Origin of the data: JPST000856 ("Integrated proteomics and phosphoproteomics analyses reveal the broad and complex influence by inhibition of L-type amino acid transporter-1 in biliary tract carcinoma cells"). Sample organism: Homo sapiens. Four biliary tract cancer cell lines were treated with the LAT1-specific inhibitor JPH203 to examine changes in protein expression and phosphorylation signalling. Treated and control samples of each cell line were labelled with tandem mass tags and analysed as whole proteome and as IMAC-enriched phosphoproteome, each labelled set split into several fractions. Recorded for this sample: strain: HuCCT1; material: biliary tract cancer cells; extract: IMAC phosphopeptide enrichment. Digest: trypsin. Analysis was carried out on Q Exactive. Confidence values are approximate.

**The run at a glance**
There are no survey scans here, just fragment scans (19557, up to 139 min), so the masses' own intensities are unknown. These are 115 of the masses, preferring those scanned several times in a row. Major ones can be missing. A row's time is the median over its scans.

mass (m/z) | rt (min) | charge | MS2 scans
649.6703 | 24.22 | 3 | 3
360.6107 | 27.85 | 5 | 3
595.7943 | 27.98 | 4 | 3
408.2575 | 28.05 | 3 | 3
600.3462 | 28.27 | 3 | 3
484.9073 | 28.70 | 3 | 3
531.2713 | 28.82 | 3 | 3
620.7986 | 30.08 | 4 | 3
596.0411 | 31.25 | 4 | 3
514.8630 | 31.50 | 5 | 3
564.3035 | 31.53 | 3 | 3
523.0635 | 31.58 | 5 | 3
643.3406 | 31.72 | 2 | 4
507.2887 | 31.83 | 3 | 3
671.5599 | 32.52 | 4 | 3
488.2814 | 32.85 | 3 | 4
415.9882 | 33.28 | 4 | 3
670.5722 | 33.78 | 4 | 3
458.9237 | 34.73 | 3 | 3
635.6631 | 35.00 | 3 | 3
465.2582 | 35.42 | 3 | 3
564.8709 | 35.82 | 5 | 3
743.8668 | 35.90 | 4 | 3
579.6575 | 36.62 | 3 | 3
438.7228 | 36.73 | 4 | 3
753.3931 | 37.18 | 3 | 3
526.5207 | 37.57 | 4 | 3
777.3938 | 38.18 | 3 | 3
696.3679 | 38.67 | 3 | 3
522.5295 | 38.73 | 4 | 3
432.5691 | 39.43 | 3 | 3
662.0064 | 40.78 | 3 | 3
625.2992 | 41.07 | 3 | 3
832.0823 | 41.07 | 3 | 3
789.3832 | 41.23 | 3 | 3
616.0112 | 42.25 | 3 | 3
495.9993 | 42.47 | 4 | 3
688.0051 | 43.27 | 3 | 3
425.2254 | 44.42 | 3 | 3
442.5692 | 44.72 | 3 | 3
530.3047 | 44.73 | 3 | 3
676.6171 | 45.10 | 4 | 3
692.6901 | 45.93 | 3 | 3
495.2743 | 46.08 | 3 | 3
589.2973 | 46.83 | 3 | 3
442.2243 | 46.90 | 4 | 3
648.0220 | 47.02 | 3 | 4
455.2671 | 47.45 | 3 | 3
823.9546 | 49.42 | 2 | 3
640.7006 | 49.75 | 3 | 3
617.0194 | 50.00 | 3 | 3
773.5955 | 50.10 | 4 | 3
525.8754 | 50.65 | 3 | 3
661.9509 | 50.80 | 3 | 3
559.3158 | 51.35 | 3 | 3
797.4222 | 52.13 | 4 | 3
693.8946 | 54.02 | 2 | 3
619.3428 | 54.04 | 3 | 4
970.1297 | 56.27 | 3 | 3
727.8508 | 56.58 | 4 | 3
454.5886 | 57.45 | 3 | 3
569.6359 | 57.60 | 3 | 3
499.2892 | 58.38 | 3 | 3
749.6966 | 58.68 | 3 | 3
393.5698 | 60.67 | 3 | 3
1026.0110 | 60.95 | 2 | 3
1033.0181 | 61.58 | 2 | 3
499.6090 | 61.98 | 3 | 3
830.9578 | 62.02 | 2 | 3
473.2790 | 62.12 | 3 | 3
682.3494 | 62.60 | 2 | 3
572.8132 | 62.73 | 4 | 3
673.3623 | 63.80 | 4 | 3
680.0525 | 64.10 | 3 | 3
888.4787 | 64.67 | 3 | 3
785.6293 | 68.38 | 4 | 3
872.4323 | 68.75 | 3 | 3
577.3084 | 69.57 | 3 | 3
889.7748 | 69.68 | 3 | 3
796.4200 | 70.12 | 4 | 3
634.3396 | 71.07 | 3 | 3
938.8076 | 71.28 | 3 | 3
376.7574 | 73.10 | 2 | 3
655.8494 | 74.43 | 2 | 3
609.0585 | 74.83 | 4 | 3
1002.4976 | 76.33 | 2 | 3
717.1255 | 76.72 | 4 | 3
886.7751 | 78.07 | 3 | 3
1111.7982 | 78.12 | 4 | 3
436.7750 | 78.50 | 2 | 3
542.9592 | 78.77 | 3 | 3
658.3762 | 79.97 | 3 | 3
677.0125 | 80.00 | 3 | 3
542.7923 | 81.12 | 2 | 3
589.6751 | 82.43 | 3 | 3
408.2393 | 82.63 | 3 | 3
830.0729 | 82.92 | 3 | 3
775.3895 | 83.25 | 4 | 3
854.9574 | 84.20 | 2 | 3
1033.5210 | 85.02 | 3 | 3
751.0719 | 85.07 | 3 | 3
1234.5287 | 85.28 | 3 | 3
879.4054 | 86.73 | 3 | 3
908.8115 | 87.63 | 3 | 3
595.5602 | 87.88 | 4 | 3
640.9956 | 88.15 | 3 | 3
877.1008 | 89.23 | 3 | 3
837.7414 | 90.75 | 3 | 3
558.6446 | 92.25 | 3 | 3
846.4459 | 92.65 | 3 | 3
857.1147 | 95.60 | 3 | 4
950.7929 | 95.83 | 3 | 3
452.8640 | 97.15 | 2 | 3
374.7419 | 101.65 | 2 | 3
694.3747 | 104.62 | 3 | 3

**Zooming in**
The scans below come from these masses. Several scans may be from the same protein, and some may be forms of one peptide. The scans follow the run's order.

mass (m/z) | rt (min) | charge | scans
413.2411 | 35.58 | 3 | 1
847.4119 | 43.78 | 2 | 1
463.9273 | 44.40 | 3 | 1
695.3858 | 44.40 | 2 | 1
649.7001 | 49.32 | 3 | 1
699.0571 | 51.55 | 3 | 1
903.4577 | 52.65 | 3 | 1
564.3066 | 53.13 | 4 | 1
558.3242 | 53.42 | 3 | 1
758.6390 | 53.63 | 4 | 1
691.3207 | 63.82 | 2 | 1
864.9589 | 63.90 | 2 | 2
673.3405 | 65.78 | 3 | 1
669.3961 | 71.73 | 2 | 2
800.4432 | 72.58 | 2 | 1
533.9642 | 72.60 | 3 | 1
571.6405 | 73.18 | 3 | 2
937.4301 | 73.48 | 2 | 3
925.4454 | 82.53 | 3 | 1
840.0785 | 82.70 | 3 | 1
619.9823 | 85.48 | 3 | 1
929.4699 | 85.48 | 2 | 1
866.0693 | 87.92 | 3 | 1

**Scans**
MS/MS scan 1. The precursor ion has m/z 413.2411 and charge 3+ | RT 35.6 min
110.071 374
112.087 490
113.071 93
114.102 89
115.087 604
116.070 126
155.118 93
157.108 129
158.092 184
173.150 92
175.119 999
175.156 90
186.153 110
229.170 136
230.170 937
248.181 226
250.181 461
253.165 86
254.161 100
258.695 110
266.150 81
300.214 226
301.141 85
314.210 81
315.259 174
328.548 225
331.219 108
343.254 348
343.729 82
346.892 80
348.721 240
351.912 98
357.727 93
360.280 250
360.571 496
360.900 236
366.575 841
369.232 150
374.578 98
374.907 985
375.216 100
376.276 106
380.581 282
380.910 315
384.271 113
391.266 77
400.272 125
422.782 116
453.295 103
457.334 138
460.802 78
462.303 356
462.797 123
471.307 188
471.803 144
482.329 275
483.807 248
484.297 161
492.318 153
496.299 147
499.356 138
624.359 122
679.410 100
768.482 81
Labelled peaks: 112.087 [immonium R-NH3] | 157.108 [y1-H2O+] | 158.092 [y1-NH3+] | 175.119 [y1+] | 230.170 [tag ion] | 250.181 [b2++] | 314.210 [b3++] | 315.259 [a1+] | 331.219 [y2+] | 343.254 [b1+] | 348.721 [b4-H3PO4++] | 380.581 [prec-H3PO4+++] | 482.329 [b2-NH3+] | 499.356 [b2+]
What it could be: {"[+229.1629]-LRQS[+79.9663]LRR": "99%"}
Source protein: Meiosis regulator and mRNA stability factor 1 (MARF1, Q9Y4F3) (or a close relative)

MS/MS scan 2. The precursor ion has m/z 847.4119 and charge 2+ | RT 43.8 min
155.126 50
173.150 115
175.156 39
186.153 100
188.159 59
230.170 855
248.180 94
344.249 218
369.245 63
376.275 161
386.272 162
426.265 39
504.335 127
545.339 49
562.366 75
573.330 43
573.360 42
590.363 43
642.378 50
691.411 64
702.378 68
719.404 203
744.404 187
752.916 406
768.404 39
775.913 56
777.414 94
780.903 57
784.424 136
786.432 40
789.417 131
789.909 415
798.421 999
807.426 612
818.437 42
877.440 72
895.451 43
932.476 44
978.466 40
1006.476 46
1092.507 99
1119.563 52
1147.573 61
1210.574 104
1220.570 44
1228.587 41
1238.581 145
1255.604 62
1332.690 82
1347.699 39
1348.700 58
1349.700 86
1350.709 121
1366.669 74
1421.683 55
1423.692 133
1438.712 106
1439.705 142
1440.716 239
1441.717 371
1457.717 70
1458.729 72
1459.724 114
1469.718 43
Labelled peaks: 230.170 [tag ion] | 376.275 [y1+] | 386.272 [b1+] | 426.265 [b2-NH3+] | 504.335 [y2+] | 562.366 [a3+] | 573.330 [b3-NH3+] | 573.360 [y3-H3PO4+] | 590.363 [b3+] | 691.411 [a4+] | 702.378 [b4-NH3+] | 719.404 [b4+] | 798.421 [prec-H3PO4++] | 877.440 [y6-H3PO4+] | 1092.507 [b8-H3PO4+] | 1210.574 [y9-H3PO4+] | 1220.570 [b9-H3PO4+]
What it could be: {"[+229.1629]-RGFEGSC[+57.0215]S[+79.9663]QK[+229.1629]": "90%", "[+229.1629]-RGFEGS[+79.9663]C[+57.0215]SQK[+229.1629]": "10%"}
The peaks do not settle the modification site.
Source protein: 17S U2 SnRNP complex component HTATSF1 (HTATSF1, O43719)

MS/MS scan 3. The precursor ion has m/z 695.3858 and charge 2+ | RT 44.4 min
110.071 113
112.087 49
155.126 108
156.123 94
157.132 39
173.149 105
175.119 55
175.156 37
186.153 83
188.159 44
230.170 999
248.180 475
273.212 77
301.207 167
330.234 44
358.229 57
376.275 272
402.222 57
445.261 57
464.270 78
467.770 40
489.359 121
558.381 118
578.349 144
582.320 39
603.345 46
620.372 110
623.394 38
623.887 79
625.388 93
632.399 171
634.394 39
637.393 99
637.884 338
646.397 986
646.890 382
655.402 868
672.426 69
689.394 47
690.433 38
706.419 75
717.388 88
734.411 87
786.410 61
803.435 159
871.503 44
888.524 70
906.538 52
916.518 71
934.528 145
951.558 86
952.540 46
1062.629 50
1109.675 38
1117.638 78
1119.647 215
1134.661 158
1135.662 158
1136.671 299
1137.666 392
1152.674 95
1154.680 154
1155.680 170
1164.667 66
Labelled peaks: 112.087 [immonium R-NH3] | 230.170 [tag ion] | 273.212 [a1+] | 301.207 [b1+] | 376.275 [y1+] | 402.222 [b5-H3PO4++] | 464.270 [b2+] | 489.359 [y2+] | 558.381 [y3-H3PO4+] | 603.345 [b3-NH3+] | 620.372 [b3+] | 646.397 [prec-H3PO4++] | 672.426 [y4-H3PO4+] | 706.419 [a4+] | 717.388 [b4-NH3+] | 734.411 [b4+] | 803.435 [b5-H3PO4+] | 916.518 [b6-H3PO4+]
What it could be: {"[+229.1629]-AYRNS[+79.9663]IK[+229.1629]": "99%"}
Source protein: Protein Shroom3 (SHROOM3, Q8TF72)

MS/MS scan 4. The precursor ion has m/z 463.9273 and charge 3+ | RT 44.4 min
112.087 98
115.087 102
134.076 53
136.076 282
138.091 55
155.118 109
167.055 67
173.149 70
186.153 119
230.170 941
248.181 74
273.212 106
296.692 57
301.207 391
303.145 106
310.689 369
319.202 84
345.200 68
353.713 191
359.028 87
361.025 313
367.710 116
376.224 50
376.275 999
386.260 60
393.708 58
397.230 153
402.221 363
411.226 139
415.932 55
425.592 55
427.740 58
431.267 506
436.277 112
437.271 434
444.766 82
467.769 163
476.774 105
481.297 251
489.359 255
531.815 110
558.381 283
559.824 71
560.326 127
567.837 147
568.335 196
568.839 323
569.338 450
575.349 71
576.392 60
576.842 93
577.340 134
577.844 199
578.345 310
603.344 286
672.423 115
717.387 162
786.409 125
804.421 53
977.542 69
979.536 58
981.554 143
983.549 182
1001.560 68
Same neutral mass as scan 3, at another charge and at about the same time. Recurring here: that scan's b1+, y1+ and y2+.
Labelled peaks: 112.087 [immonium R-NH3] | 136.076 [immonium Y] | 230.170 [tag ion] | 273.212 [a1+] | 301.207 [b1+] | 310.689 [b3++] | 367.710 [b4++] | 376.275 [y1+] | 402.221 [b5-H3PO4++] | 431.267 [prec-H3PO4+++] | 436.277 [a2+] | 489.359 [y2+] | 558.381 [y3-H3PO4+] | 603.344 [b3-NH3+] | 672.423 [y4-H3PO4+] | 717.387 [b4-NH3+]
What it could be: {"[+229.1629]-AYRNS[+79.9663]IK[+229.1629]": "99%"}
Source protein: Protein Shroom3 (SHROOM3, Q8TF72)

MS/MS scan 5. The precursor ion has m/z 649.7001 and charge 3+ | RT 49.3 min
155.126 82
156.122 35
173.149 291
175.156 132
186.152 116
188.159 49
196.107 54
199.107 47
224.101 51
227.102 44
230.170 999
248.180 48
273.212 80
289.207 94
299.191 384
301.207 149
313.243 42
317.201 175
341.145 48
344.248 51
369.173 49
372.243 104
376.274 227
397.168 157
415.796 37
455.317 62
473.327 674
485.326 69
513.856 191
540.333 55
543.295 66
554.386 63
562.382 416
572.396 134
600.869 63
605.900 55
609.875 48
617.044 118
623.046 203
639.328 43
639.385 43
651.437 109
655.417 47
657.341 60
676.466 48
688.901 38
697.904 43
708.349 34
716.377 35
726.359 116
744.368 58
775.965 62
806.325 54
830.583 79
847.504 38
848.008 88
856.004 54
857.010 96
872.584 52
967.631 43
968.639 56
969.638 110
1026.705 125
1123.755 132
Labelled peaks: 230.170 [tag ion] | 341.145 [internal PEN] | 369.173 [a1+] | 376.274 [y1+] | 397.168 [b1+] | 415.796 [y3++] | 455.317 [y2-H2O+] | 473.327 [y2+] | 513.856 [y5++] | 554.386 [internal PVK[+229.1629]] | 562.382 [y6++] | 605.900 [y7++] | 617.044 [prec-H3PO4+++] | 639.328 [b4-H3PO4+] | 651.437 [internal PPVK[+229.1629]] | 688.901 [b9-H3PO4++] | 726.359 [b5-H3PO4+] | 775.965 [y10++] | 806.325 [b5-H2O+] | 830.583 [y3+] | 1026.705 [y5+] | 1123.755 [y6+]
What it could be: {"[+229.1629]-S[+79.9663]PENSPPVK[+229.1629]PK[+229.1629]": "80%", "[+229.1629]-SPENS[+79.9663]PPVK[+229.1629]PK[+229.1629]": "20%"}
The peaks do not settle the modification site.
Source protein: Protein Shroom3 (SHROOM3, Q8TF72)

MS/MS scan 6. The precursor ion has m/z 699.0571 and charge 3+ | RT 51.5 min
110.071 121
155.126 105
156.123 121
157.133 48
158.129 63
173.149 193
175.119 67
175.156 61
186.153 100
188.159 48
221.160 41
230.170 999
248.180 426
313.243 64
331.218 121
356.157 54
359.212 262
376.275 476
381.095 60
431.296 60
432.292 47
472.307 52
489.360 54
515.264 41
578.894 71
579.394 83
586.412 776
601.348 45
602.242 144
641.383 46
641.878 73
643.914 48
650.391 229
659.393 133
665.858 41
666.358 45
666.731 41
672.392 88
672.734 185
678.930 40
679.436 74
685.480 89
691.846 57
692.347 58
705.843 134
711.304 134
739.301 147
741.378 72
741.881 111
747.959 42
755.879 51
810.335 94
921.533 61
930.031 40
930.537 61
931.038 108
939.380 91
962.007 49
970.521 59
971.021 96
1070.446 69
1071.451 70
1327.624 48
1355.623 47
Labelled peaks: 110.071 [immonium H] | 230.170 [tag ion] | 331.218 [a1+] | 359.212 [b1+] | 376.275 [y1+] | 472.307 [internal GGK[+229.1629]] | 489.360 [y2+] | 578.894 [y7++] | 579.394 [y7++ isotope] | 586.412 [y3+] | 601.348 [internal EGGK[+229.1629]] | 602.242 [b2+] | 678.930 [y9++] | 685.480 [y4+] | 705.843 [b8++] | 711.304 [a3+] | 739.301 [b3+] | 810.335 [b4+] | 939.380 [b5+]
What it could be: {"[+229.1629]-EY[+79.9663]HAEGGK[+229.1629]VPIK[+229.1629]": "99%"}
Source protein: Epidermal growth factor receptor (EGFR, P00533)

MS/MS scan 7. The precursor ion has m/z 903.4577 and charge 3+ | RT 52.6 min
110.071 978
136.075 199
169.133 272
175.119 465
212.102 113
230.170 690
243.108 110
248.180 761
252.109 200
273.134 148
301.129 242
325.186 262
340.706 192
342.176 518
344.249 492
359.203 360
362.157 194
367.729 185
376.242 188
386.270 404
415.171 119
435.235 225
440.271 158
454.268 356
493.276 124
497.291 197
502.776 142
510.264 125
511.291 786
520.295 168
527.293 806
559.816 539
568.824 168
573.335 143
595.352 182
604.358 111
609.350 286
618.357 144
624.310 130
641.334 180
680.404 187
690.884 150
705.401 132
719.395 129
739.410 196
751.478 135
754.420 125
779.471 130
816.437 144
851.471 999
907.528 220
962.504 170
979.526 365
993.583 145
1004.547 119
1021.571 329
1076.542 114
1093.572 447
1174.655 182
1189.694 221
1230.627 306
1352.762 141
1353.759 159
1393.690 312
Labelled peaks: 110.071 [immonium H] | 136.075 [immonium Y] | 175.119 [y1+] | 212.102 [internal NP] | 230.170 [tag ion] | 243.108 [internal QN] | 252.109 [internal HN] | 273.134 [internal YH-CO] | 301.129 [internal YH] | 325.186 [internal PLN] | 340.706 [b5-H3PO4++] | 342.176 [y3-NH3+] | 359.203 [y3+] | 386.270 [b1+] | 415.171 [internal YHN] | 454.268 [b7-H3PO4++] | 493.276 [internal PLNPA] | 510.264 [y5-NH3+] | 511.291 [b8-H3PO4++] | 527.293 [y5+] | 559.816 [b9-H3PO4++] | 609.350 [b10-H3PO4++] | 624.310 [y6-NH3+] | 641.334 [y6+] | 680.404 [b5-H3PO4+] | 690.884 [b11-H3PO4++] | 754.420 [y7+] | 779.471 [b6-H3PO4+] | 816.437 [b13-H3PO4++] | 851.471 [y8+] | 907.528 [b7-H3PO4+] | 962.504 [y9-NH3+] | 979.526 [y9+] | 1021.571 [b8-H3PO4+] | 1076.542 [y10-NH3+] | 1093.572 [y10+] | 1230.627 [y11+] | 1393.690 [y12+]
What it could be: {"[+229.1629]-RPAGS[+79.9663]VQNPVYHNQPLNPAPSR": "99%"}
Source protein: Epidermal growth factor receptor (EGFR, P00533)

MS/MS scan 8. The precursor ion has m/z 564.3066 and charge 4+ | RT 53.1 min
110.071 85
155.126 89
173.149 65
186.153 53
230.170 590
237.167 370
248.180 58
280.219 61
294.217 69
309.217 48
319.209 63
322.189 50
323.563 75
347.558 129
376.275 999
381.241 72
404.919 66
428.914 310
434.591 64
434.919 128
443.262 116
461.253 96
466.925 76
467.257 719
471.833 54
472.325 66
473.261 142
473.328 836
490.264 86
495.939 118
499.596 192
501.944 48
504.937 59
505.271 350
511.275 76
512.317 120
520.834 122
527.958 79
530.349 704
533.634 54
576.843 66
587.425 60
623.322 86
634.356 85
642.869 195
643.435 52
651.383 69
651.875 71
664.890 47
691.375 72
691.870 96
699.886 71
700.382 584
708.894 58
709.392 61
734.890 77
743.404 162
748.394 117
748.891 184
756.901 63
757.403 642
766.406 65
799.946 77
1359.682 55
Labelled peaks: 230.170 [tag ion] | 237.167 [y2++] | 294.217 [b1++] | 376.275 [y1+] | 473.328 [y2+] | 520.834 [b5-H3PO4++] | 530.349 [y3+] | 587.425 [b1+] | 642.869 [b7-H3PO4++] | 643.435 [y4+] | 700.382 [b8-H3PO4++] | 757.403 [b9-H3PO4++]
What it could be: {"[+229.1629]-K[+229.1629]LS[+79.9663]RDEDDNLGPK[+229.1629]": "99%"}
Source protein: Fibroblast growth factor receptor substrate 2 (FRS2, Q8WU20)

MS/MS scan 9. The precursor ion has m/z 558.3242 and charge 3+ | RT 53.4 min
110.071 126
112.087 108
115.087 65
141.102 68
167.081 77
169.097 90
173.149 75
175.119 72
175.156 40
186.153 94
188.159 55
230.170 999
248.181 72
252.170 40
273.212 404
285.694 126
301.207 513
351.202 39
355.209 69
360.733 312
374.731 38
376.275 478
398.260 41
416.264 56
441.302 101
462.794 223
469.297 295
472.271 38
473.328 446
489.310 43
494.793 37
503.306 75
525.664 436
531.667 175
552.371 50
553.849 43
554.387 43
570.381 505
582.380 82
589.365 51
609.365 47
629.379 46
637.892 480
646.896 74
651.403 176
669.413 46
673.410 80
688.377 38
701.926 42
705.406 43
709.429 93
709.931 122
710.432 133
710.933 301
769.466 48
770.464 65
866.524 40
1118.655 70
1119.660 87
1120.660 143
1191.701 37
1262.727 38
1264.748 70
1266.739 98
Labelled peaks: 112.087 [immonium R-NH3] | 141.102 [internal PA-CO] | 169.097 [internal PA] | 230.170 [tag ion] | 273.212 [a1+] | 285.694 [y3++] | 301.207 [b1+] | 355.209 [internal PTR] | 376.275 [y1+] | 398.260 [b2+] | 441.302 [a3+] | 462.794 [y6++] | 469.297 [b3+] | 473.328 [y2+] | 503.306 [b8-H3PO4++] | 525.664 [prec-H3PO4+++] | 552.371 [y3-H2O+] | 553.849 [y8-H3PO4++] | 554.387 [a4+] | 570.381 [y3+] | 582.380 [b4+] | 589.365 [y9-H3PO4++] | 637.892 [y10-H3PO4++] | 651.403 [b5-H3PO4+]
What it could be: {"[+229.1629]-APALS[+79.9663]PTRPPK[+229.1629]": "98%"}
Source protein: Isoform 3 of Sorbin and SH3 domain-containing protein 2 (SORBS2, O94875-3) (or a close relative)

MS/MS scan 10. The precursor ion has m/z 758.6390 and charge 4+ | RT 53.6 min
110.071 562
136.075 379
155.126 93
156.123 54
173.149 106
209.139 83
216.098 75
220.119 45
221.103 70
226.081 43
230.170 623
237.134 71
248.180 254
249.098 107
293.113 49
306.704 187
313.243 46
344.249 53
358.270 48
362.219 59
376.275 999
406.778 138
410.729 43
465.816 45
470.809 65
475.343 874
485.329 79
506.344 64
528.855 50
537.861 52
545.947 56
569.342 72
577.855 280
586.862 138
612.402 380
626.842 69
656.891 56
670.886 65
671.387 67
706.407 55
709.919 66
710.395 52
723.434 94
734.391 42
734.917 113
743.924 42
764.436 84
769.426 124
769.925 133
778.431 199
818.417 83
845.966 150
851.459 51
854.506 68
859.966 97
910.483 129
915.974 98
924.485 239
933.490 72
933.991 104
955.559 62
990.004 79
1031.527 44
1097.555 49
Labelled peaks: 110.071 [immonium H] | 136.075 [immonium Y] | 209.139 [internal HV-CO] | 216.098 [internal TN] | 230.170 [tag ion] | 237.134 [internal HV] | 293.113 [internal YE] | 306.704 [y3++] | 362.219 [y4-NH3++] | 376.275 [y1+] | 406.778 [b3-H3PO4++] | 470.809 [b4-H3PO4++] | 475.343 [y2+] | 577.855 [b6-H3PO4++] | 612.402 [y3+] | 626.842 [b6++] | 670.886 [b8-H3PO4++] | 671.387 [b8-H3PO4++ isotope] | 706.407 [b9-H3PO4++] | 723.434 [y4-NH3+] | 734.917 [b10-H3PO4++] | 778.431 [b11-H3PO4++] | 818.417 [b11-H2O++] | 854.506 [y5+] | 859.966 [b12-H3PO4++] | 924.485 [b13-H3PO4++] | 955.559 [y6+] | 990.004 [b14-H3PO4++] | 1097.555 [b16-H3PO4++]
What it could be: {"[+229.1629]-RK[+229.1629]S[+79.9663]QVN[+0.9840]GEAGSYEMTNQHVK[+229.1629]": "90%"}
Source protein: CTD small phosphatase-like protein 2 (CTDSPL2, Q05D32)

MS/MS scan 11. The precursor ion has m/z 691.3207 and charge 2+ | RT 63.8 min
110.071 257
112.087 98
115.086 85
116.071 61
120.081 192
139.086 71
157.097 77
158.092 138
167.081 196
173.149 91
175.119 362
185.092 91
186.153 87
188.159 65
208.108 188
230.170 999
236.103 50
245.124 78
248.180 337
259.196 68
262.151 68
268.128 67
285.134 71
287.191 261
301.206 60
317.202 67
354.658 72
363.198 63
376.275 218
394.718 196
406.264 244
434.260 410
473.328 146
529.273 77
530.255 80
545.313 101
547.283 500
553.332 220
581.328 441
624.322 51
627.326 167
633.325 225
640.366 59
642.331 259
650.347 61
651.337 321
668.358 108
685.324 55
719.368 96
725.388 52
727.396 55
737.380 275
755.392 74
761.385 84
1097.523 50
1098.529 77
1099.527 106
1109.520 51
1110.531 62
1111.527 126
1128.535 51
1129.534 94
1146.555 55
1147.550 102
Labelled peaks: 112.087 [immonium R-NH3] | 120.081 [immonium F] | 157.097 [internal PS-CO] | 158.092 [y1-NH3+] | 167.081 [internal PS-H2O] | 175.119 [y1+] | 185.092 [internal PS] | 230.170 [tag ion] | 245.124 [y2-NH3+] | 259.196 [a1+] | 262.151 [y2+] | 287.191 [b1+] | 363.198 [y3+] | 406.264 [a2+] | 434.260 [b2+] | 529.273 [y5-H2O+] | 530.255 [y5-NH3+] | 547.283 [y5+] | 553.332 [a3+] | 581.328 [b3+] | 640.366 [a4+] | 642.331 [prec-H3PO4++] | 650.347 [b4-H2O+] | 668.358 [b4+] | 737.380 [b5-H3PO4+]
What it could be: {"[+229.1629]-GFFSS[+79.9663]PSTSR": "98%"}
Source protein: Epidermal growth factor receptor (EGFR, P00533)

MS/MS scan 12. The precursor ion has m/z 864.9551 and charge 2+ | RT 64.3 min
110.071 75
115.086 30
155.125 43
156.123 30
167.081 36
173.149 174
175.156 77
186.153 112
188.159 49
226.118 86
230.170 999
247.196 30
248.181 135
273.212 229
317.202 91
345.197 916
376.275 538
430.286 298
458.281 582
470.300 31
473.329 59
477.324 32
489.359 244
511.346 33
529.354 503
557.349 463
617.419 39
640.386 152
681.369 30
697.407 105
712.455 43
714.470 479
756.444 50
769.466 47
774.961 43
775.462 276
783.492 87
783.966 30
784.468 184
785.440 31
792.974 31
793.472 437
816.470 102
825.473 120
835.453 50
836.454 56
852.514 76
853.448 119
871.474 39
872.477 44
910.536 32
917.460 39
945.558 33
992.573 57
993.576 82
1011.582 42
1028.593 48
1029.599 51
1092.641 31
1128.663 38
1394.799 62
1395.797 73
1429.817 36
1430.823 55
Labelled peaks: 226.118 [internal PQ] | 230.170 [tag ion] | 317.202 [a1+] | 345.197 [b1+] | 376.275 [y1+] | 430.286 [a2+] | 458.281 [b2+] | 489.359 [y2+] | 529.354 [a3+] | 557.349 [b3+] | 617.419 [y3+] | 640.386 [b4-CH4SO+] | 697.407 [b5-CH4SO+] | 714.470 [y4+] | 783.492 [y5-H3PO4+] | 917.460 [b7-H3PO4+]
What it could be: {"[+229.1629]-DLVM[+15.9949]GSS[+79.9663]PQLK[+229.1629]": "90%", "[+229.1629]-DLVM[+15.9949]GS[+79.9663]SPQLK[+229.1629]": "10%"}
The peaks do not settle the modification site.
Source protein: Ankyrin repeat domain-containing protein SOWAHC (SOWAHC, Q53LP3)

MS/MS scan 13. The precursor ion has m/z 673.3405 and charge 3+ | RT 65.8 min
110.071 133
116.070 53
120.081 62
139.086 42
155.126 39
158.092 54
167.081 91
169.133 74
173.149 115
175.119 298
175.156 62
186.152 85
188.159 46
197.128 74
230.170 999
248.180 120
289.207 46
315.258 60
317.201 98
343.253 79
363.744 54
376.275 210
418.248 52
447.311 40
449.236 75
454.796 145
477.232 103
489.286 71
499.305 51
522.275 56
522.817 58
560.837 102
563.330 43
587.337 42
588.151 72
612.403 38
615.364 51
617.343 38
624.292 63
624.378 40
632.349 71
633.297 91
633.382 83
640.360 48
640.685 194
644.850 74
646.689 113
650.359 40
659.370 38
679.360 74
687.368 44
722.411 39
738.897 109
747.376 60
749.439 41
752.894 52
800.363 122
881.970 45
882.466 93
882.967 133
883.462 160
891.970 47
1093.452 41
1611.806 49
Labelled peaks: 120.081 [immonium F] | 158.092 [y1-NH3+] | 175.119 [y1+] | 230.170 [tag ion] | 289.207 [a1+] | 317.201 [b1+] | 449.236 [a2+] | 477.232 [b2+] | 522.817 [b5++] | 563.330 [y4+] | 587.337 [b6++] | 617.343 [y8-H3PO4++] | 632.349 [y5-H3PO4+] | 640.685 [prec-H3PO4+++] | 644.850 [b7++] | 659.370 [a4+] | 679.360 [b8-H3PO4++] | 687.368 [b4+] | 722.411 [y10-H3PO4++] | 747.376 [y6-H3PO4+] | 752.894 [b9-H3PO4++]
What it could be: {"[+229.1629]-SC[+57.0215]PIK[+229.1629]EDS[+79.9663]FLQR": "99%"}
Source protein: Epidermal growth factor receptor (EGFR, P00533)

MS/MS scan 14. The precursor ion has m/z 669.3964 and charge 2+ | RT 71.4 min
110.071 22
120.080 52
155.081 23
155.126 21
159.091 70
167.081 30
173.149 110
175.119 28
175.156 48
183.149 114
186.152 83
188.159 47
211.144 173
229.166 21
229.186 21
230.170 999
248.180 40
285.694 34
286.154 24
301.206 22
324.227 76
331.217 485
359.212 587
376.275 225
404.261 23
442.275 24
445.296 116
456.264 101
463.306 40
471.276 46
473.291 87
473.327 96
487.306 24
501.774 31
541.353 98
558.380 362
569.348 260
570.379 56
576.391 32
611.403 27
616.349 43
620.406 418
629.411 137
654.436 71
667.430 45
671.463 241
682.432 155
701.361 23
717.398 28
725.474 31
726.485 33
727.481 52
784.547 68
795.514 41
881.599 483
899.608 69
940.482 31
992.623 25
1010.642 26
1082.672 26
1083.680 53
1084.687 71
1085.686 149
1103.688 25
Labelled peaks: 183.149 [internal PL-CO] | 211.144 [internal PL] | 230.170 [tag ion] | 324.227 [internal PLI] | 331.217 [a1+] | 359.212 [b1+] | 376.275 [y1+] | 445.296 [y2-H3PO4+] | 456.264 [b2+] | 541.353 [a3+] | 558.380 [y3-H3PO4+] | 569.348 [b3+] | 620.406 [prec-H3PO4++] | 654.436 [a4+] | 671.463 [y4-H3PO4+] | 682.432 [b4+] | 784.547 [y5-H3PO4+] | 795.514 [b5+] | 881.599 [y6-H3PO4+]
What it could be: {"[+229.1629]-EPLIIS[+79.9663]K[+229.1629]": "85%", "[+229.1629]-EPLILS[+79.9663]K[+229.1629]": "15%"}
Mass alone cannot separate the I and L versions.
Source protein: Protein Shroom3 (SHROOM3, Q8TF72) (or a close relative)

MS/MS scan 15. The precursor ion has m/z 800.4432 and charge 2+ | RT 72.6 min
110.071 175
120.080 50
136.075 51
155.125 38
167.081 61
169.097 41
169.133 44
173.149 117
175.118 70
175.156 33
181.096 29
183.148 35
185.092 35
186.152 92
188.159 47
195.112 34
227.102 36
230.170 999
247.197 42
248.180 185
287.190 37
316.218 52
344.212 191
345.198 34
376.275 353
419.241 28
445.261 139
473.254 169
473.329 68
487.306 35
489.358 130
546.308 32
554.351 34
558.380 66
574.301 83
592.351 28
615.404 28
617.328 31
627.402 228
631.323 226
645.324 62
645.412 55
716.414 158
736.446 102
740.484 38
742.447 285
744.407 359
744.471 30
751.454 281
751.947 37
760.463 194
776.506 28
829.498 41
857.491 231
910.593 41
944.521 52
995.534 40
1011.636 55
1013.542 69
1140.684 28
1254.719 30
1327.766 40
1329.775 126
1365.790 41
Labelled peaks: 230.170 [tag ion] | 316.218 [a1+] | 344.212 [b1+] | 376.275 [y1+] | 445.261 [a2+] | 473.254 [b2+] | 489.358 [y2+] | 546.308 [a3+] | 558.380 [y3-H3PO4+] | 574.301 [b3+] | 631.323 [b4+] | 645.412 [y4-H3PO4+] | 716.414 [a5+] | 744.407 [b5+] | 751.454 [prec-H3PO4++] | 829.498 [a6+] | 857.491 [b6+] | 944.521 [b7+] | 1013.542 [b8-H3PO4+]
What it could be: {"[+229.1629]-NETGLLSS[+79.9663]IK[+229.1629]": "98%"}
Source protein: CTD small phosphatase-like protein 2 (CTDSPL2, Q05D32)

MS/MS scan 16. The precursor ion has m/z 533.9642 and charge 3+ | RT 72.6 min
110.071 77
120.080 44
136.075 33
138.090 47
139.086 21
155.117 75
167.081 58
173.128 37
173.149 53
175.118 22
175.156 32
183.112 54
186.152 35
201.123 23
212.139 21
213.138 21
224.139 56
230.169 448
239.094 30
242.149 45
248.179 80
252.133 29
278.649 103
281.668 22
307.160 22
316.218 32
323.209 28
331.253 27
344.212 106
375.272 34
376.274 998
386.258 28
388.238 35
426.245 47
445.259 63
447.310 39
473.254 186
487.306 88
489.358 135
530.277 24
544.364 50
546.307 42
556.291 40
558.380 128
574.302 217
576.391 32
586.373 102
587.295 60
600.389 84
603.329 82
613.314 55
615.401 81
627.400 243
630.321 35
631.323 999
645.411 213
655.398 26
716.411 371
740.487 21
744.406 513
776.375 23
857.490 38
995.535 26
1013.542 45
The same neutral mass as scan 15, in a different charge state and at about the same time. A modification may sit on another residue here, which would move the fragments between the two sites. The peaks in common include that scan's b1+, b2+, b3+, b4+, b5+, b6+, y1+ and y2+.
Labelled peaks: 173.128 [internal SI-CO] | 183.112 [internal SI-H2O] | 201.123 [internal SI] | 230.169 [tag ion] | 316.218 [a1+] | 323.209 [y4-H3PO4++] | 344.212 [b1+] | 376.274 [y1+] | 445.259 [a2+] | 473.254 [b2+] | 489.358 [y2+] | 546.307 [a3+] | 556.291 [b3-H2O+] | 558.380 [y3-H2O+] | 574.302 [b3+] | 576.391 [y3+] | 603.329 [a4+] | 613.314 [b4-H2O+] | 631.323 [b4+] | 645.411 [y4-H3PO4+] | 716.411 [a5+] | 744.406 [b5+] | 857.490 [b6+] | 1013.542 [b8-H3PO4+]
What it could be: {"[+229.1629]-NETGLLS[+79.9663]SIK[+229.1629]": "65%", "[+229.1629]-NETGLLSS[+79.9663]IK[+229.1629]": "30%"}
The peaks do not settle the modification site.
Source protein: CTD small phosphatase-like protein 2 (CTDSPL2, Q05D32)

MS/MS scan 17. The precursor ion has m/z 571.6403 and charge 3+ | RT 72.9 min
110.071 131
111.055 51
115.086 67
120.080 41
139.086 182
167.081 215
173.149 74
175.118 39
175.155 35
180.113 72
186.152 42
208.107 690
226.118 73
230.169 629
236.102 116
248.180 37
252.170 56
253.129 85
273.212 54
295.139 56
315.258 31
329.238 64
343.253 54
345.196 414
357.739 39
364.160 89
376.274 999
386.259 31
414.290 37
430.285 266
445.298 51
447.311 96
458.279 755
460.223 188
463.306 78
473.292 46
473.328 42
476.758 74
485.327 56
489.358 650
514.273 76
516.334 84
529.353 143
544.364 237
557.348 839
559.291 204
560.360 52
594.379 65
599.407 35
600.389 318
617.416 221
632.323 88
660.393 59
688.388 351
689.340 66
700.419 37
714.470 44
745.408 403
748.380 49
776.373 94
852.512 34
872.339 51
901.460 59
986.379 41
Relative to scan 12, the neutral mass is about 16.00 Da lighter. Shared peaks include scan 12's b1+, b2+, b3+, y1+, y2+, y3+ and y4+.
Labelled peaks: 226.118 [internal PQ] | 230.169 [tag ion] | 345.196 [b1+] | 357.739 [y4++] | 376.274 [y1+] | 430.285 [a2+] | 458.279 [b2+] | 489.358 [y2+] | 529.353 [a3+] | 557.348 [b3+] | 599.407 [y3-H2O+] | 600.389 [y3-NH3+] | 617.416 [y3+] | 660.393 [a4+] | 688.388 [b4+] | 714.470 [y4+] | 745.408 [b5+] | 901.460 [b7-H3PO4+]
What it could be: {"[+229.1629]-DLVMGSS[+79.9663]PQLK[+229.1629]": "80%", "[+229.1629]-DLVMGS[+79.9663]SPQLK[+229.1629]": "15%"}
The peaks do not settle the modification site.
Source protein: Ankyrin repeat domain-containing protein SOWAHC (SOWAHC, Q53LP3)

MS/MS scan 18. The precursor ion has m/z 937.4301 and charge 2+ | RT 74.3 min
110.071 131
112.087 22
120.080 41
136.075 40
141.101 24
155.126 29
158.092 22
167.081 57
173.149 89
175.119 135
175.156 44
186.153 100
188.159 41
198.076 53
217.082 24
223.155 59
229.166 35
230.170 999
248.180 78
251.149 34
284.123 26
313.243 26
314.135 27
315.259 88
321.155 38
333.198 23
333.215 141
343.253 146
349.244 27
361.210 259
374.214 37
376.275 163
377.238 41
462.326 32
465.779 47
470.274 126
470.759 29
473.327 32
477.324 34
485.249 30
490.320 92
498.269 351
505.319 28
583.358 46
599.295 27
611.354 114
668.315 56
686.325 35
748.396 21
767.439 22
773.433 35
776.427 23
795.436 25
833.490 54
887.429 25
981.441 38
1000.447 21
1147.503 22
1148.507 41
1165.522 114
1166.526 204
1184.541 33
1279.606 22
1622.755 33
Labelled peaks: 110.071 [immonium H] | 112.087 [immonium R-NH3] | 120.080 [immonium F] | 136.075 [immonium Y] | 158.092 [y1-NH3+] | 175.119 [y1+] | 230.170 [tag ion] | 321.155 [y2-NH3+] | 333.215 [a1+] | 361.210 [b1+] | 470.274 [a2+] | 485.249 [y3+] | 498.269 [b2+] | 583.358 [a3+] | 599.295 [y4+] | 611.354 [b3+] | 668.315 [y5-H2O+] | 686.325 [y5+] | 767.439 [a5+] | 795.436 [b5+] | 981.441 [y8-H3PO4+] | 1165.522 [y10-H3PO4+]
What it could be: {"[+229.1629]-MHLPSPT[+79.9663]DSNFYR": "60%", "[+229.1629]-MHLPSPTDS[+79.9663]NFYR": "30%", "[+229.1629]-MHLPS[+79.9663]PTDSNFYR": "10%"}
The peaks do not settle the modification site.
Source protein: Epidermal growth factor receptor (EGFR, P00533)

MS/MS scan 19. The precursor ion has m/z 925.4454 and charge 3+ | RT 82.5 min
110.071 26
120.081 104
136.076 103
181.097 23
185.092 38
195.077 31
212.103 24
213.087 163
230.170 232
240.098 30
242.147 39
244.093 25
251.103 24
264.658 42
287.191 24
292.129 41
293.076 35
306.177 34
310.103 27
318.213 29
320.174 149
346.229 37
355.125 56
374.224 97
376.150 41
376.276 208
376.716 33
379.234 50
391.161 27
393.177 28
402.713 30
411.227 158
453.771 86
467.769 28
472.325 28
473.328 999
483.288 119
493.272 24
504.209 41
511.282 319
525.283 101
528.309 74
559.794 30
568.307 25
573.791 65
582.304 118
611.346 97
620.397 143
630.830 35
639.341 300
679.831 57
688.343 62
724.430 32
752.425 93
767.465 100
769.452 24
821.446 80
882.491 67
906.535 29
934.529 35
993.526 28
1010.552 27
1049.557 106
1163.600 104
Labelled peaks: 110.071 [immonium H] | 120.081 [immonium F] | 136.076 [immonium Y] | 185.092 [internal PD-CO] | 212.103 [internal NP] | 213.087 [internal PD] | 230.170 [tag ion] | 242.147 [internal QI] | 244.093 [internal QD] | 287.191 [b1+] | 292.129 [internal YQ] | 320.174 [b4++] | 346.229 [a2+] | 374.224 [b2+] | 376.150 [internal PDY] | 376.276 [y1+] | 376.716 [b5++] | 391.161 [internal QDF] | 411.227 [b6-H3PO4++] | 467.769 [b7-H3PO4++] | 473.328 [y2+] | 483.288 [a3+] | 493.272 [b3-H2O+] | 504.209 [internal PDYQ] | 511.282 [b3+] | 525.283 [b8-H3PO4++] | 582.304 [b9-H3PO4++] | 611.346 [a4+] | 620.397 [y3+] | 630.830 [b10-H3PO4++] | 639.341 [b4+] | 688.343 [b11-H3PO4++] | 724.430 [a5+] | 752.425 [b5+] | 767.465 [y4+] | 821.446 [b6-H3PO4+] | 882.491 [y5+] | 934.529 [b7-H3PO4+] | 993.526 [y6-NH3+] | 1010.552 [y6+] | 1049.557 [b8-H3PO4+] | 1163.600 [b9-H3PO4+]
What it could be: {"[+229.1629]-GSHQIS[+79.9663]LDNPDYQQDFFPK[+229.1629]": "99%"}
Source protein: Epidermal growth factor receptor (EGFR, P00533)

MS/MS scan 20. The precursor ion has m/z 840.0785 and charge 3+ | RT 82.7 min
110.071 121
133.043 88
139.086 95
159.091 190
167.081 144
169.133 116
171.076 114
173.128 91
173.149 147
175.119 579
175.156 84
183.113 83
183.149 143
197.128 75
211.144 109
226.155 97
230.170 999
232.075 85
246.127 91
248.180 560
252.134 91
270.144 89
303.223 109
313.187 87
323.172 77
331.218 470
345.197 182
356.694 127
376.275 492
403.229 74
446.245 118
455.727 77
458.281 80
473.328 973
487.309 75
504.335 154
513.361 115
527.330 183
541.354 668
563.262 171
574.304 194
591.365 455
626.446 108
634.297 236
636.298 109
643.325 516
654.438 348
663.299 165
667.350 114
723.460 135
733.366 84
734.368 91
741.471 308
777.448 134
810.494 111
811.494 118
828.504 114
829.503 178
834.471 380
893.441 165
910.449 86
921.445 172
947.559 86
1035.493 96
Labelled peaks: 133.043 [immonium C(cam)] | 175.119 [y1+] | 230.170 [tag ion] | 303.223 [a1+] | 331.218 [b1+] | 403.229 [y3+] | 513.361 [a3+] | 541.354 [b3+] | 563.262 [y4+] | 626.446 [a4+] | 634.297 [y5+] | 654.438 [b4+] | 723.460 [b5-H2O+] | 733.366 [y6+] | 734.368 [y6+ isotope] | 741.471 [b5+] | 810.494 [b6-H2O+] | 811.494 [b6-H2O+ isotope] | 828.504 [b6+] | 829.503 [b6+ isotope] | 921.445 [y8+] | 1035.493 [y9+]
What it could be: {"[+229.1629]-TPLLSSLS[+79.9663]ATSNNSTVAC[+57.0215]IDR with an M+2 precursor": "55%", "[+229.1629]-TPLLSSLSAT[+79.9663]SNNSTVAC[+57.0215]IDR with an M+2 precursor": "15%", "[+229.1629]-TPLLSSLSATS[+79.9663]NNSTVAC[+57.0215]IDR with an M+2 precursor": "10%", "[+229.1629]-TPLLSSLS[+79.9663]ATSN[+0.9840]NSTVAC[+57.0215]IDR with an M+1 precursor": "10%"}
Source protein: Epidermal growth factor receptor (EGFR, P00533)

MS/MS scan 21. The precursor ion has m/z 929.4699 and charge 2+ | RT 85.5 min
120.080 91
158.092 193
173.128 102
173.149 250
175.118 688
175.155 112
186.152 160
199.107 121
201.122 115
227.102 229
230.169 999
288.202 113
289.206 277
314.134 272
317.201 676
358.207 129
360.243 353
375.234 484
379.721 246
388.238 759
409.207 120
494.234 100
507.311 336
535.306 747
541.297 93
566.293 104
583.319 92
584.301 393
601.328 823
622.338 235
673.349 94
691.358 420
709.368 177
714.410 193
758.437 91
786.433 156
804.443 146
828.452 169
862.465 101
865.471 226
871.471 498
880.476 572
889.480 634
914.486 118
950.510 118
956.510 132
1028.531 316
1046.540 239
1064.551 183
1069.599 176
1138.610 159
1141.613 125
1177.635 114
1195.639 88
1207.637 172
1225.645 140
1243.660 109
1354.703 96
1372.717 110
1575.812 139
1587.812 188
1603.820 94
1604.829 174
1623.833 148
Labelled peaks: 120.080 [immonium F] | 158.092 [y1-NH3+] | 173.128 [internal SL-CO] | 175.118 [y1+] | 199.107 [internal PE-CO] | 201.122 [internal SL] | 227.102 [internal PE] | 230.169 [tag ion] | 288.202 [y2+] | 289.206 [a1+] | 314.134 [internal PES] | 317.201 [b1+] | 358.207 [y3-NH3+] | 360.243 [a2+] | 375.234 [y3+] | 388.238 [b2+] | 507.311 [a3+] | 535.306 [b3+] | 583.319 [y5-H2O+] | 584.301 [y5-NH3+] | 601.328 [y5+] | 622.338 [b4+] | 691.358 [b5-H3PO4+] | 714.410 [y6+] | 804.443 [b6-H3PO4+] | 828.452 [y7+] | 880.476 [prec-H3PO4++] | 956.510 [y8+] | 1046.540 [b8-H3PO4+] | 1069.599 [y9+] | 1138.610 [y10-H3PO4+] | 1225.645 [y11-H3PO4+] | 1372.717 [y12-H3PO4+]
What it could be: {"[+229.1629]-SAFSS[+79.9663]LQNIPESLR": "99%"}
Source protein: Protein Shroom3 (SHROOM3, Q8TF72)

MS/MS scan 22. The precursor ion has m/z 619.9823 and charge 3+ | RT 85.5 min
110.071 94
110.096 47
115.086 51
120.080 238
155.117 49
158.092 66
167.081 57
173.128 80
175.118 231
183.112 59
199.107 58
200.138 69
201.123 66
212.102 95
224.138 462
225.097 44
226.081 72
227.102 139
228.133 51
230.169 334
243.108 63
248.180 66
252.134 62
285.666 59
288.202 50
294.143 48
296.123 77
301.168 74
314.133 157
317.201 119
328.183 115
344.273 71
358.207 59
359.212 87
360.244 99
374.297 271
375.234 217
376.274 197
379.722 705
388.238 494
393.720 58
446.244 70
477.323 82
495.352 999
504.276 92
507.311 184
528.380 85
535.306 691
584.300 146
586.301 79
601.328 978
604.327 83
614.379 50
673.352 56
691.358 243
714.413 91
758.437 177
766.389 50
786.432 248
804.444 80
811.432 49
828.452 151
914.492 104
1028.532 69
The same neutral mass as scan 21, at another charge and at about the same time. Shared peaks include scan 21's b2+, b3+, y1+, y2+, y3+, y5+, y6+ and y7+.
Labelled peaks: 120.080 [immonium F] | 158.092 [y1-NH3+] | 173.128 [internal SL-CO] | 175.118 [y1+] | 183.112 [internal SL-H2O] | 199.107 [internal PE-CO] | 200.138 [internal NI-CO] | 201.123 [internal SL] | 227.102 [internal PE] | 228.133 [internal NI] | 230.169 [tag ion] | 243.108 [internal QN] | 288.202 [y2+] | 296.123 [internal PES-H2O] | 301.168 [y5++] | 314.133 [internal PES] | 317.201 [b1+] | 358.207 [y3-NH3+] | 360.244 [a2+] | 375.234 [y3+] | 388.238 [b2+] | 504.276 [y4+] | 507.311 [a3+] | 535.306 [b3+] | 584.300 [y5-NH3+] | 601.328 [y5+] | 604.327 [b4-H2O+] | 691.358 [b5-H3PO4+] | 714.413 [y6+] | 804.444 [b6-H3PO4+] | 811.432 [y7-NH3+] | 828.452 [y7+]
What it could be: {"[+229.1629]-SAFSS[+79.9663]LQNIPESLR": "55%", "[+229.1629]-SAFS[+79.9663]SLQNIPESLR": "40%"}
The peaks do not settle the modification site.
Source protein: Protein Shroom3 (SHROOM3, Q8TF72)

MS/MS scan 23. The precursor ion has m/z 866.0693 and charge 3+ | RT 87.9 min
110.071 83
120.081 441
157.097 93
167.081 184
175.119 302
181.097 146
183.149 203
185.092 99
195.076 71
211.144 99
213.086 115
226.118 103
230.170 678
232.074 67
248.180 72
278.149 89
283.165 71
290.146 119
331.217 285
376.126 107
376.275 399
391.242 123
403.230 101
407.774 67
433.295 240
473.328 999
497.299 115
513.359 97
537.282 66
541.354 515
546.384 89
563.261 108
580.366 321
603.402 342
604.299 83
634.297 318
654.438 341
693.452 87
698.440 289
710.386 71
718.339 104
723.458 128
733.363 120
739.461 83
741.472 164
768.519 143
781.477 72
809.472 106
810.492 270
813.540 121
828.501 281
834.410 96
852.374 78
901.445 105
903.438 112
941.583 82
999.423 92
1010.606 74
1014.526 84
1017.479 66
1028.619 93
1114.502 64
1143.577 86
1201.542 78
Labelled peaks: 175.119 [y1+] | 230.170 [tag ion] | 290.146 [y2+] | 331.217 [b1+] | 403.230 [y3+] | 513.359 [a3+] | 541.354 [b3+] | 563.261 [y4+] | 634.297 [y5+] | 654.438 [b4+] | 723.458 [b5-H2O+] | 733.363 [y6+] | 741.472 [b5+] | 810.492 [b6-H2O+] | 828.501 [b6+] | 834.410 [y7+] | 903.438 [y8-H3PO4+] | 941.583 [b7+] | 1010.606 [b8-H2O+] | 1017.479 [y9-H3PO4+] | 1028.619 [b8+]
What it could be: {"[+229.1629]-TPLLSSLSATS[+79.9663]NNS[+79.9663]TVAC[+57.0215]IDR": "45%", "[+229.1629]-TPLLSSLSAT[+79.9663]SNNS[+79.9663]TVAC[+57.0215]IDR": "40%", "[+229.1629]-TPLLSSLSAT[+79.9663]S[+79.9663]NNSTVAC[+57.0215]IDR": "10%"}
The peaks do not settle the modification site.
Source protein: Epidermal growth factor receptor (EGFR, P00533)

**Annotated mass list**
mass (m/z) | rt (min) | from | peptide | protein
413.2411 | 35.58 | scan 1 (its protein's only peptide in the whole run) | [+229.1629]-LRQS[+79.9663]LRR | MARF1 (or a close relative) (rests on one peptide)
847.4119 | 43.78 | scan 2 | [+229.1629]-RGFEGSC[+57.0215]S[+79.9663]QK[+229.1629] (site uncertain) | HTATSF1
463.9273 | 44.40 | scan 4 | [+229.1629]-AYRNS[+79.9663]IK[+229.1629] | SHROOM3
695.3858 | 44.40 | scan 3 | [+229.1629]-AYRNS[+79.9663]IK[+229.1629] | SHROOM3
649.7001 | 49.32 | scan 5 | [+229.1629]-S[+79.9663]PENSPPVK[+229.1629]PK[+229.1629] (site uncertain) | SHROOM3
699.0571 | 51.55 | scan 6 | [+229.1629]-EY[+79.9663]HAEGGK[+229.1629]VPIK[+229.1629] | EGFR
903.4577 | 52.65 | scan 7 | [+229.1629]-RPAGS[+79.9663]VQNPVYHNQPLNPAPSR | EGFR
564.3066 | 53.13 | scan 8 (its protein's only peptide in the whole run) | [+229.1629]-K[+229.1629]LS[+79.9663]RDEDDNLGPK[+229.1629] | FRS2 (rests on one peptide)
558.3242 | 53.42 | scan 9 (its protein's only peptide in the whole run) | [+229.1629]-APALS[+79.9663]PTRPPK[+229.1629] | SORBS2 (or a close relative) (rests on one peptide)
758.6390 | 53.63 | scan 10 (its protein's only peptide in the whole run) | [+229.1629]-RK[+229.1629]S[+79.9663]QVN[+0.9840]GEAGSYEMTNQHVK[+229.1629] | CTDSPL2 (rests on one peptide)
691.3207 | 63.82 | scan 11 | [+229.1629]-GFFSS[+79.9663]PSTSR | EGFR
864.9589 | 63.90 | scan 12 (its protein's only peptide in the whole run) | [+229.1629]-DLVM[+15.9949]GSS[+79.9663]PQLK[+229.1629] (site uncertain) | SOWAHC (rests on one peptide)
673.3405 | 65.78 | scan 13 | [+229.1629]-SC[+57.0215]PIK[+229.1629]EDS[+79.9663]FLQR | EGFR
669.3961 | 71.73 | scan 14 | [+229.1629]-EPLIIS[+79.9663]K[+229.1629] | SHROOM3 (or a close relative)
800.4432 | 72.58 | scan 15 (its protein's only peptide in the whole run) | [+229.1629]-NETGLLSS[+79.9663]IK[+229.1629] | CTDSPL2 (rests on one peptide)
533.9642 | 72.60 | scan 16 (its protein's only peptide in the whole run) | [+229.1629]-NETGLLS[+79.9663]SIK[+229.1629] (site uncertain) | CTDSPL2 (rests on one peptide)
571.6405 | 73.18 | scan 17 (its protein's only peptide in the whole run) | [+229.1629]-DLVMGSS[+79.9663]PQLK[+229.1629] (site uncertain) | SOWAHC (rests on one peptide)
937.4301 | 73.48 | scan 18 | [+229.1629]-MHLPSPT[+79.9663]DSNFYR (site uncertain) | EGFR
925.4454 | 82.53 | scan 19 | [+229.1629]-GSHQIS[+79.9663]LDNPDYQQDFFPK[+229.1629] | EGFR
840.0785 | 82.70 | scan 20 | [+229.1629]-TPLLSSLS[+79.9663]ATSNNSTVAC[+57.0215]IDR with an M+2 precursor (modification uncertain) | EGFR
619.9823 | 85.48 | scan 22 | [+229.1629]-SAFSS[+79.9663]LQNIPESLR (site uncertain) | SHROOM3
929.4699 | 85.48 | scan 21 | [+229.1629]-SAFSS[+79.9663]LQNIPESLR | SHROOM3
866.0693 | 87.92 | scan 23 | [+229.1629]-TPLLSSLSATS[+79.9663]NNS[+79.9663]TVAC[+57.0215]IDR (site uncertain) | EGFR

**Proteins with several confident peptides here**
- Scans 3, 4, 5, 14, 21 and 22: 4 peptides of Protein Shroom3 (SHROOM3, Q8TF72). These scans cover residues 50-56, 439-449, 660-673 and 923-929 of its 1996 residues. 1 of the peptides could also come from a close relative.
- Scans 6, 7, 11, 13, 18, 19, 20 and 23: 7 peptides of Epidermal growth factor receptor (EGFR, P00533). These scans cover residues 868-879, 987-999, 1022-1052, 1057-1068, 1100-1121 and 1161-1179 of its 1210 residues.
- Scans 10, 15 and 16: 2 peptides of CTD small phosphatase-like protein 2 (CTDSPL2, Q05D32). These scans cover residues 44-53 and 102-121 of its 466 residues.